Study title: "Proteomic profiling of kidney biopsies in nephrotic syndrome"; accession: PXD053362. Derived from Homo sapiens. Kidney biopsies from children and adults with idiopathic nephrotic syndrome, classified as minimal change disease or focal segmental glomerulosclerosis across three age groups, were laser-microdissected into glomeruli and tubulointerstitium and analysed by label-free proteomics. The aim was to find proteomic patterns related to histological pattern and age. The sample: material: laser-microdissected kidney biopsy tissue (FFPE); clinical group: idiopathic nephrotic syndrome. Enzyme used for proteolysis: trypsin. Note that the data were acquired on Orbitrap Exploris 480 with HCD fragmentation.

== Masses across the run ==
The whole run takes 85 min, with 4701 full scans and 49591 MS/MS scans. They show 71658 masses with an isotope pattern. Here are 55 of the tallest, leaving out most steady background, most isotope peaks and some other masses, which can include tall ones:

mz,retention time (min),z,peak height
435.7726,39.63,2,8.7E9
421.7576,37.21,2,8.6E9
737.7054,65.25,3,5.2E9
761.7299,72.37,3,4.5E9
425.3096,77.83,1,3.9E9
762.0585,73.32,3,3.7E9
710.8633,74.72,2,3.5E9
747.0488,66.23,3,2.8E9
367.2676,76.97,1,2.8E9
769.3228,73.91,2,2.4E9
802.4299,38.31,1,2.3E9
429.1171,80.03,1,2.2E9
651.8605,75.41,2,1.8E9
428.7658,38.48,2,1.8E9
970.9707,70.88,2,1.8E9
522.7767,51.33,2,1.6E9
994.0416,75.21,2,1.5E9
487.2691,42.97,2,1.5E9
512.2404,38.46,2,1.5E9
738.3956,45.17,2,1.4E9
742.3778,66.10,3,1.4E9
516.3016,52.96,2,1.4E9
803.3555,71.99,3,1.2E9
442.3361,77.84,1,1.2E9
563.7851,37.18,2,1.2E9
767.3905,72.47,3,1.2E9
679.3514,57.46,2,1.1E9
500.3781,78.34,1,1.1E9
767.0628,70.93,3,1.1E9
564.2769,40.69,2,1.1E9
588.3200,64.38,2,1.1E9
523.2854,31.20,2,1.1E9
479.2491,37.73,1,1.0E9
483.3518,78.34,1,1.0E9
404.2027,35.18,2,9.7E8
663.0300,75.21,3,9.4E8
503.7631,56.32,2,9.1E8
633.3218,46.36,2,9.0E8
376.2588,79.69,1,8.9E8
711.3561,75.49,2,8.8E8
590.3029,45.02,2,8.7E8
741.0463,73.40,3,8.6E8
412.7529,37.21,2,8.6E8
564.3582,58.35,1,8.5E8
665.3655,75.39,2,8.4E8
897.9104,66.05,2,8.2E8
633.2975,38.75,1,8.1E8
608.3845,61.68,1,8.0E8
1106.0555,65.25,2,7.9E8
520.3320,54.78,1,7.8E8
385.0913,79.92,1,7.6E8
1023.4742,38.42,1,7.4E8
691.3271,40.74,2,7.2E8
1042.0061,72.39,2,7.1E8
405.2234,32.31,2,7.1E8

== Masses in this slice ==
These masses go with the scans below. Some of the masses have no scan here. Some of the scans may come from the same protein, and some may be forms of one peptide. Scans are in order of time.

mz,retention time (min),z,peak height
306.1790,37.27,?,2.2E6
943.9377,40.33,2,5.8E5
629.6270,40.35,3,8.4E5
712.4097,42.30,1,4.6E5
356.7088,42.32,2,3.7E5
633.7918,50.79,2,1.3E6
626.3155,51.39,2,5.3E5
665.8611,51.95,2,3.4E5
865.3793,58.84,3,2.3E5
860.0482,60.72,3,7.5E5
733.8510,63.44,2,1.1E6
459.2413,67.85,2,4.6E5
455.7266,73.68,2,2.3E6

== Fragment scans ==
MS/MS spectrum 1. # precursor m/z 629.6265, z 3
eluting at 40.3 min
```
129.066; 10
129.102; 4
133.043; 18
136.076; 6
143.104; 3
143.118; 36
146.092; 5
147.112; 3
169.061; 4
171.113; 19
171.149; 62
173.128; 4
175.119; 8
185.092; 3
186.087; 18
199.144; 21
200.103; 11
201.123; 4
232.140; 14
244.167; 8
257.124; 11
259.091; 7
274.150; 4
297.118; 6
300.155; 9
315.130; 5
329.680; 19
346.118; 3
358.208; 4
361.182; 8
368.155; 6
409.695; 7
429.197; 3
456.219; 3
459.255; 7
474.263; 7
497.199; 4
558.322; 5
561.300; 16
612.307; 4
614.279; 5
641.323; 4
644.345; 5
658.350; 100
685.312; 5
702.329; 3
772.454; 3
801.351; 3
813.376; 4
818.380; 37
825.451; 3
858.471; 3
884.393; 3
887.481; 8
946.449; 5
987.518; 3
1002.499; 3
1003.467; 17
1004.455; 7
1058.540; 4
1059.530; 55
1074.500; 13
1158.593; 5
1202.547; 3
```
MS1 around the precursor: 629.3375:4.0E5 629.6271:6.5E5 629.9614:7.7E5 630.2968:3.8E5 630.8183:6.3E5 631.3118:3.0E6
Proposed sequence: GLEEGQAQAGQC[Carbamidomethyl]PSLEGR [0.99]
Assignments:
* 129.066 = int AG
* 133.043 = C(cam) immonium
* 143.118 = a2
* 171.113 = b2
* 173.128 = int SL-CO
* 175.119 = y1
* 185.092 = int PS
* 186.087 = int GQ
* 200.103 = int QA
* 201.123 = int SL
* 232.140 = y2
* 257.124 = int GQA
* 259.091 = int EE
* 297.118 = int EGQ-H2O
* 300.155 = b3
* 315.130 = int EGQ
* 329.680 = y6 2+
* 346.118 = int GQC[Carbamidomethyl]
* 361.182 = y3
* 409.695 = y7 2+
* 429.197 = b4
* 474.263 = y4
* 561.300 = y5
* 614.279 = b6
* 641.323 = y6-NH3
* 658.350 = y6
* 685.312 = b7
* 801.351 = y7-NH3
* 813.376 = b8
* 818.380 = y7
* 946.449 = y8
* 1003.467 = y9
* 1074.500 = y10
* 1202.547 = y11

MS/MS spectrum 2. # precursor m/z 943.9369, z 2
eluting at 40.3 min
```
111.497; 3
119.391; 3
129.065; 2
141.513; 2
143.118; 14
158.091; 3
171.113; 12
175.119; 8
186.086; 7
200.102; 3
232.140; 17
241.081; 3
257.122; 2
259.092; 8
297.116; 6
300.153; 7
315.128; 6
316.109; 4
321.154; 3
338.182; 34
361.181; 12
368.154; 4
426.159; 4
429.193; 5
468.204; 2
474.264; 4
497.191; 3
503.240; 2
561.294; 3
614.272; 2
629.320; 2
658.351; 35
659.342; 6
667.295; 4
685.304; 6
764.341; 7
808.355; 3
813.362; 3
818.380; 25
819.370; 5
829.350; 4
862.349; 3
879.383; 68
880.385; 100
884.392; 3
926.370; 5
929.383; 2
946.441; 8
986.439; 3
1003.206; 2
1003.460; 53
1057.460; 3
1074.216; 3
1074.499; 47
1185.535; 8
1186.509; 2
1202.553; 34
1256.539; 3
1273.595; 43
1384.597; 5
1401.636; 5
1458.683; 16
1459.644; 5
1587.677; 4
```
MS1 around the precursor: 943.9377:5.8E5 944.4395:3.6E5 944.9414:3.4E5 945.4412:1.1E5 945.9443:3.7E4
The same neutral mass as scan 1, at another charge and at about the same time. Shared peaks include that scan's y4, y5, y6, y7, y8, y9, y10 and y11.
Proposed sequence: GLEEGQAQAGQC[Carbamidomethyl]PSLEGR [0.99]
Assignments:
* 129.065 = int AG
* 143.118 = a2
* 158.091 = y1-NH3
* 171.113 = b2
* 175.119 = y1
* 186.086 = int GQ
* 200.102 = int QA
* 232.140 = y2
* 241.081 = int EE-H2O
* 257.122 = int GQA
* 259.092 = int EE
* 297.116 = int EGQ-H2O
* 300.153 = b3
* 315.128 = int EGQ
* 361.181 = y3
* 429.193 = b4
* 468.204 = b5-H2O
* 474.264 = y4
* 561.294 = y5
* 614.272 = b6
* 658.351 = y6
* 667.295 = b7-H2O
* 685.304 = b7
* 813.362 = b8
* 818.380 = y7
* 946.441 = y8
* 986.439 = y9-NH3
* 1003.460 = y9
* 1057.460 = y10-NH3
* 1074.499 = y10
* 1185.535 = y11-NH3
* 1202.553 = y11
* 1273.595 = y12
* 1401.636 = y13
* 1458.683 = y14

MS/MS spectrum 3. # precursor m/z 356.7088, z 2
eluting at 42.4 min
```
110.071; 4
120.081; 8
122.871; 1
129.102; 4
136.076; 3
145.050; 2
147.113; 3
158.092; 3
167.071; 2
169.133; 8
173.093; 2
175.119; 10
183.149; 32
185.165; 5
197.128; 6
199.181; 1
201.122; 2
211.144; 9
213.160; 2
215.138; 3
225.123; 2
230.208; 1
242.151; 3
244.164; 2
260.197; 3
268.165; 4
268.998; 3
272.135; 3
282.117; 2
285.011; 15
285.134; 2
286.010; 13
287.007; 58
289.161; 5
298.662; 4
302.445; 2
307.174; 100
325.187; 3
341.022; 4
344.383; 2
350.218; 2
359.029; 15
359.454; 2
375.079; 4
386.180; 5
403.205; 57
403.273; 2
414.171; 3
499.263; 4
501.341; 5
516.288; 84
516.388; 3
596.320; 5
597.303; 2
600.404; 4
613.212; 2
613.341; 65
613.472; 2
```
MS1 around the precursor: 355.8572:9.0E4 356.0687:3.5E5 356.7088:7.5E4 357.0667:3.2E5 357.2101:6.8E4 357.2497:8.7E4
Proposed sequence: VPAGVNR [0.99]
Assignments:
* 158.092 = y1-NH3
* 169.133 = a2
* 175.119 = y1
* 197.128 = b2
* 268.165 = b3
* 272.135 = y2-NH3
* 289.161 = y2
* 298.662 = y6-NH3 2+
* 307.174 = y6 2+
* 325.187 = b4
* 499.263 = y5-NH3
* 516.288 = y5
* 596.320 = y6-NH3
* 613.341 = y6

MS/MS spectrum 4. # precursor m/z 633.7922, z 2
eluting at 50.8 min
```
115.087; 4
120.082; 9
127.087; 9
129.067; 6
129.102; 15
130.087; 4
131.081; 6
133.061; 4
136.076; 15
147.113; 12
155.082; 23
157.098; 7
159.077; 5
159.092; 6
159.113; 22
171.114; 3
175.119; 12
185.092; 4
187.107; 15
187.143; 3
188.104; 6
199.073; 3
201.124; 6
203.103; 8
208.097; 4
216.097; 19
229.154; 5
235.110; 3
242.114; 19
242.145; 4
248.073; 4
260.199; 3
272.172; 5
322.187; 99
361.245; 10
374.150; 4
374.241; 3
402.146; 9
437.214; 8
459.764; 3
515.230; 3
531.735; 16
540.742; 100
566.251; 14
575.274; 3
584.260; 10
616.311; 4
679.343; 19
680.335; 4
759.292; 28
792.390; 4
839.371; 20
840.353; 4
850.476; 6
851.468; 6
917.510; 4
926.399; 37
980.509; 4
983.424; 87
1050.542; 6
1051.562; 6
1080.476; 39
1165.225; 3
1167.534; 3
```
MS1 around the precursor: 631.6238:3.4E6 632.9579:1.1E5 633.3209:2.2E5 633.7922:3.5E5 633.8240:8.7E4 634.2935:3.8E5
Proposed sequence: VSPGSC[Carbamidomethyl]LEDFR [0.99]
Assignments:
* 120.082 = F immonium
* 127.087 = int PG-CO
* 155.082 = int PG
* 157.098 = int SP-CO
* 159.113 = a2
* 175.119 = y1
* 185.092 = int SP
* 187.107 = b2
* 242.114 = int SPG
* 322.187 = y2
* 402.146 = int PGSC[Carbamidomethyl]
* 437.214 = y3
* 515.230 = int PGSC[Carbamidomethyl]L
* 531.735 = y9-H2O 2+
* 540.742 = y9 2+
* 566.251 = y4
* 584.260 = y10 2+
* 679.343 = y5
* 839.371 = y6
* 926.399 = y7
* 983.424 = y8
* 1080.476 = y9

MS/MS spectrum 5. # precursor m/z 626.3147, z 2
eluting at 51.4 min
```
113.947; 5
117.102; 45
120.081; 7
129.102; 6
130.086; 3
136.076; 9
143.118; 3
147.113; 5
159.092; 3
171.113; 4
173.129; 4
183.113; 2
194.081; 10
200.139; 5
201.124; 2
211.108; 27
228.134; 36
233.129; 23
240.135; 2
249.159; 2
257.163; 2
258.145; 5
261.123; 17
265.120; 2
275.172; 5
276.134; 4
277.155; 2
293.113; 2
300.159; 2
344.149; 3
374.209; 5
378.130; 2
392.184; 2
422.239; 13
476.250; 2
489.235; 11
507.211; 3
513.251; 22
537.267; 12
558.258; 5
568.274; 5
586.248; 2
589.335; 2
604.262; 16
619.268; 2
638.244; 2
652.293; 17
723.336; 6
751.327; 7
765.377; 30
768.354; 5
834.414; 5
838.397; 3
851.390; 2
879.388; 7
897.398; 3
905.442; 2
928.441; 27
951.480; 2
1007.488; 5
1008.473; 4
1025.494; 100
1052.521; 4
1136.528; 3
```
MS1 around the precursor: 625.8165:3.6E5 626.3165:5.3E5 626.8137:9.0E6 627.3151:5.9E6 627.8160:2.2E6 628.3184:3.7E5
Proposed sequence: none found

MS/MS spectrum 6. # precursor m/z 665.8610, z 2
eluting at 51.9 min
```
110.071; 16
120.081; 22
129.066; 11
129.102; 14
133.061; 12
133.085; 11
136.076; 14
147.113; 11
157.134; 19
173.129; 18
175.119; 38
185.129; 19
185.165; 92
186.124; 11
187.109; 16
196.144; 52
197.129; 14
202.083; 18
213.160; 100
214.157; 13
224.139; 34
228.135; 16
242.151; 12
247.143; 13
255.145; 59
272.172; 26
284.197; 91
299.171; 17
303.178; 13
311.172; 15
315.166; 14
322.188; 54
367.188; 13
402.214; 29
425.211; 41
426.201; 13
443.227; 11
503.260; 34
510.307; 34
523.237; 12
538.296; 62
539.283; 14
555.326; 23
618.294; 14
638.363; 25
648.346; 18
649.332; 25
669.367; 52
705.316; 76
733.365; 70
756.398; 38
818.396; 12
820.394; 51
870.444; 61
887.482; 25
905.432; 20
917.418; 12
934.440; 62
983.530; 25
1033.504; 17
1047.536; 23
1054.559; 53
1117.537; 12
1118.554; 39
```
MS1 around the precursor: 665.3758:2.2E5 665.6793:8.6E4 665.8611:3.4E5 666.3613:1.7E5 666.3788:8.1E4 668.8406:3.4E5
Proposed sequence: LVALNSPLSGGM[Oxidation]R [0.85]; LVALNSP[Oxidation]LSGGMR [0.10]
The doubt is over which residue is modified.
Assignments, taking the likeliest candidate:
* 175.119 = y1
* 185.165 = a2
* 202.083 = int SGG
* 213.160 = b2
* 284.197 = b3
* 299.171 = int ALN
* 315.166 = int LNS
* 367.188 = y7 2+
* 523.237 = y5
* 618.294 = y6-H2O
* 669.367 = y7-CH4SO
* 733.365 = y7
* 756.398 = y8-CH4SO
* 820.394 = y8
* 870.444 = y9-CH4SO
* 917.418 = y9-NH3
* 934.440 = y9
* 983.530 = y10-CH4SO
* 1047.536 = y10
* 1054.559 = y11-CH4SO
* 1118.554 = y11

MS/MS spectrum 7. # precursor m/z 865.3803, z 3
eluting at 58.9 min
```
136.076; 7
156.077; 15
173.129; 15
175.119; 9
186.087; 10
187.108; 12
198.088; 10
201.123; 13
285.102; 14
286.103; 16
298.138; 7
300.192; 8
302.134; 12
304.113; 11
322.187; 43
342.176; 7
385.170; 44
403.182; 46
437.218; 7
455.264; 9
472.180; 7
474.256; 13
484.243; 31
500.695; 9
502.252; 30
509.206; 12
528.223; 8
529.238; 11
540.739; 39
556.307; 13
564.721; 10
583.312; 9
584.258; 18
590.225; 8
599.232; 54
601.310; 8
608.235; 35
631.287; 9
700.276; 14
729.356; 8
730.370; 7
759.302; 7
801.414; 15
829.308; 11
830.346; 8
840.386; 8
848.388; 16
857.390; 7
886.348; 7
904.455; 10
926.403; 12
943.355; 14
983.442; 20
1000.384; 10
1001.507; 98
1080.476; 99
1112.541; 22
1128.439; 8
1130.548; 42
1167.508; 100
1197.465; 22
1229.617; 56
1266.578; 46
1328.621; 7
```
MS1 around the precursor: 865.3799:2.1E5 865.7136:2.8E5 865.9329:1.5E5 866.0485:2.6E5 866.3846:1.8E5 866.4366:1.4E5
Compared with scan 4, the neutral mass is about 1327.55 Da heavier. Shared peaks include that scan's y1, y2, y3, y7, y8, y9, y9 2+ and y10 2+.
Proposed sequence: M[Oxidation]HTAAGDEGGGQSLVSPGSC[Carbamidomethyl]LEDFR [0.95]
Assignments:
* 173.129 = int SL-CO
* 175.119 = y1
* 186.087 = int GQ
* 187.108 = int VS
* 201.123 = int SL
* 285.102 = b2
* 300.192 = int SLV
* 322.187 = y2
* 437.218 = y3
* 472.180 = b10 2+
* 500.695 = b11 2+
* 528.223 = b5
* 540.739 = y9 2+
* 564.721 = b12 2+
* 584.258 = y10 2+
* 599.232 = b13-H2O 2+
* 608.235 = b13 2+
* 700.276 = b7
* 829.308 = b8
* 886.348 = b9
* 926.403 = y7
* 943.355 = b10
* 983.442 = y8
* 1000.384 = b11
* 1080.476 = y9
* 1128.439 = b12
* 1167.508 = y10
* 1197.465 = b13-H2O
* 1266.578 = y11

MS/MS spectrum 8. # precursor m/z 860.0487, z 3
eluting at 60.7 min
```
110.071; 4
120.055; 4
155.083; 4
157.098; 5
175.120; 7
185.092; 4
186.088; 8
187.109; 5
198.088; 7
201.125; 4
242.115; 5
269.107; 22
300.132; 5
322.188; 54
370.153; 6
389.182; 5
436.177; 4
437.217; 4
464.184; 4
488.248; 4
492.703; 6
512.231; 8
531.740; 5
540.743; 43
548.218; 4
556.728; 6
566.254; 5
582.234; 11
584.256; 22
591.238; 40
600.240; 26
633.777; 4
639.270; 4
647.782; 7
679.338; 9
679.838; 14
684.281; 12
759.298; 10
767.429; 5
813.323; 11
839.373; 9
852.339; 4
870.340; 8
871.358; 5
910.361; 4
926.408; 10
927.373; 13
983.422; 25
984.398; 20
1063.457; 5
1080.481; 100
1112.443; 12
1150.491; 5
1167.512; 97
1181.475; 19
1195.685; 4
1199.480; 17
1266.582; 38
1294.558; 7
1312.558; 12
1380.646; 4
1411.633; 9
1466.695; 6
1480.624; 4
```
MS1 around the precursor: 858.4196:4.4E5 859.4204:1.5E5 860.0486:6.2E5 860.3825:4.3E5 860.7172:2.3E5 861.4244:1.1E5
Compared with scan 7, the neutral mass is about 15.99 Da lighter. Shared peaks include that scan's y3, y7, y8, y9, y9 2+, y10, y10 2+ and y11. Shifted by that mass: scan 7's b2 to 269.107, b5 to 512.231, b7 to 684.281, b8 to 813.323, b9 to 870.340.
Proposed sequence: MHTAAGDEGGGQSLVSPGSC[Carbamidomethyl]LEDFR [0.99]
Assignments:
* 110.071 = H immonium
* 155.083 = int PG
* 157.098 = int SP-CO
* 175.120 = y1
* 185.092 = int SP
* 186.088 = int GQ
* 187.109 = int VS
* 201.125 = int SL
* 242.115 = int SPG
* 269.107 = b2
* 300.132 = int GGGQ
* 322.188 = y2
* 370.153 = b3
* 437.217 = y3
* 464.184 = b10 2+
* 492.703 = b11 2+
* 512.231 = b5
* 531.740 = y9-H2O 2+
* 540.743 = y9 2+
* 548.218 = b12-NH3 2+
* 556.728 = b12 2+
* 566.254 = y4
* 584.256 = y10 2+
* 591.238 = b13-H2O 2+
* 600.240 = b13 2+
* 647.782 = b14-H2O 2+
* 679.338 = y5
* 684.281 = b7
* 813.323 = b8
* 839.373 = y6
* 852.339 = b9-H2O
* 870.340 = b9
* 926.408 = y7
* 927.373 = b10
* 983.422 = y8
* 984.398 = b11
* 1063.457 = y9-NH3
* 1080.481 = y9
* 1112.443 = b12
* 1150.491 = y10-NH3
* 1167.512 = y10
* 1181.475 = b13-H2O
* 1199.480 = b13
* 1266.582 = y11
* 1294.558 = b14-H2O
* 1312.558 = b14
* 1411.633 = b15
* 1466.695 = y13

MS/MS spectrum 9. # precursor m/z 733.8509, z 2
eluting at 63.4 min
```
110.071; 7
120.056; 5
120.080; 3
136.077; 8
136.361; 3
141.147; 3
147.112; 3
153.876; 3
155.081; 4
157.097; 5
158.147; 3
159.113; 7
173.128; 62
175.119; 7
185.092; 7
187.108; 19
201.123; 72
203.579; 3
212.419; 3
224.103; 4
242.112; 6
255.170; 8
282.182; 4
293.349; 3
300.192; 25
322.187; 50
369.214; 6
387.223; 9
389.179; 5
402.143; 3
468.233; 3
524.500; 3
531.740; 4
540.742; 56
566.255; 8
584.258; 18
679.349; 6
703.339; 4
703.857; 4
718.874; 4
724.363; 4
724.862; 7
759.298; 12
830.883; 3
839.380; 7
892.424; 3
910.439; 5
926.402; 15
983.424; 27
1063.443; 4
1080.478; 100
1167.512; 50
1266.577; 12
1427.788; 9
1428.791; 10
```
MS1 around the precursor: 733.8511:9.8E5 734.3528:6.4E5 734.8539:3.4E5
Relative to scan 4, the neutral mass is about 200.12 Da heavier. The peaks in common include scan 4's y1, y2, y4, y7, y8, y9, y9 2+ and y10 2+. Shifted by that mass: that scan's b2 to 387.223 (b4 here).
Proposed sequence: SLVSPGSC[Carbamidomethyl]LEDFR [0.99]
Assignments:
* 120.080 = F immonium
* 155.081 = int PG
* 157.097 = int SP-CO
* 159.113 = int VS-CO
* 173.128 = a2
* 175.119 = y1
* 185.092 = int SP
* 187.108 = int VS
* 201.123 = b2
* 224.103 = int SPG-H2O
* 242.112 = int SPG
* 282.182 = b3-H2O
* 300.192 = b3
* 322.187 = y2
* 369.214 = b4-H2O
* 387.223 = b4
* 402.143 = int PGSC[Carbamidomethyl]
* 531.740 = y9-H2O 2+
* 540.742 = y9 2+
* 566.255 = y4
* 584.258 = y10 2+
* 926.402 = y7
* 983.424 = y8
* 1063.443 = y9-NH3
* 1080.478 = y9
* 1167.512 = y10
* 1266.577 = y11

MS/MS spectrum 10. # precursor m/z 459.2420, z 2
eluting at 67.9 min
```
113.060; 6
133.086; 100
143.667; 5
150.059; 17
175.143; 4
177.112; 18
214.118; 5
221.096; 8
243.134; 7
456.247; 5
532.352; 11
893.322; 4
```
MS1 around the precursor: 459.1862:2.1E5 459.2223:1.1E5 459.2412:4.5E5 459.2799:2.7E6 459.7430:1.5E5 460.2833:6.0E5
Proposed sequence: LEVNLQAM [0.99]
Assignments:
* 150.059 = y1
* 221.096 = y2
* 243.134 = b2
* 456.247 = b4

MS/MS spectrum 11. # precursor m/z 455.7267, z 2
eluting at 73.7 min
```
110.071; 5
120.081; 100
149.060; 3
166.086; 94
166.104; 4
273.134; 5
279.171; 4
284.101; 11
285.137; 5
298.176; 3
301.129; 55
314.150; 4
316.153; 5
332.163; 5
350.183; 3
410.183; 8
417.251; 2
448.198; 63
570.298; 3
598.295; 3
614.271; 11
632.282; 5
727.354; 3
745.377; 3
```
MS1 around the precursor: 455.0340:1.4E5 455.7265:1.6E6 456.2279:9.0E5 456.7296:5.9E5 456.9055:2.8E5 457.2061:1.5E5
Proposed sequence: YHFPSLF [0.99]
Assignments:
* 110.071 = H immonium
* 120.081 = F immonium
* 166.086 = y1
* 279.171 = y2
* 285.137 = int HF
* 298.176 = int PSL
* 301.129 = b2
* 314.150 = int FPS-H2O
* 332.163 = int FPS
* 448.198 = b3
* 614.271 = b5-H2O
* 632.282 = b5
* 727.354 = b6-H2O

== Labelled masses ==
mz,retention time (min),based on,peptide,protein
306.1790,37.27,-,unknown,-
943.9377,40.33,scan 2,GLEEGQAQAGQC[Carbamidomethyl]PSLEGR,EMILIN1
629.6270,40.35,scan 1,GLEEGQAQAGQC[Carbamidomethyl]PSLEGR,EMILIN1
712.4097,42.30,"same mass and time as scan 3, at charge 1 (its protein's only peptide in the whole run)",VPAGVNR,GOLGA8N (or a close relative) (rests on one peptide)
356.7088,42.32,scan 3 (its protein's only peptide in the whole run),VPAGVNR,GOLGA8N (or a close relative) (rests on one peptide)
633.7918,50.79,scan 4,VSPGSC[Carbamidomethyl]LEDFR,COL4A2 (or a close relative)
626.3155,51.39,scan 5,unknown,-
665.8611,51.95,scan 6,LVALNSPLSGGM[Oxidation]R (site uncertain),COL18A1
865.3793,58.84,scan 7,M[Oxidation]HTAAGDEGGGQSLVSPGSC[Carbamidomethyl]LEDFR,COL4A2
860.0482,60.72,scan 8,MHTAAGDEGGGQSLVSPGSC[Carbamidomethyl]LEDFR,COL4A2
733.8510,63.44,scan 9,SLVSPGSC[Carbamidomethyl]LEDFR,COL4A2 (or a close relative)
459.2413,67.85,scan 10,LEVNLQAM,MYH9
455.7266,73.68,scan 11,YHFPSLF,COL18A1

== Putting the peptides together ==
- Scans 4, 7, 8 and 9: 3 peptides of Collagen alpha-2(IV) chain (COL4A2, P08572). These scans cover residues 1627-1651 of its 1712 residues. 2 of the peptides could also come from a close relative.
- Scans 6 and 11: 2 peptides of Collagen alpha-1(XVIII) chain (COL18A1, P39060). These scans cover residues 497-503 and 1583-1595 of its 1754 residues.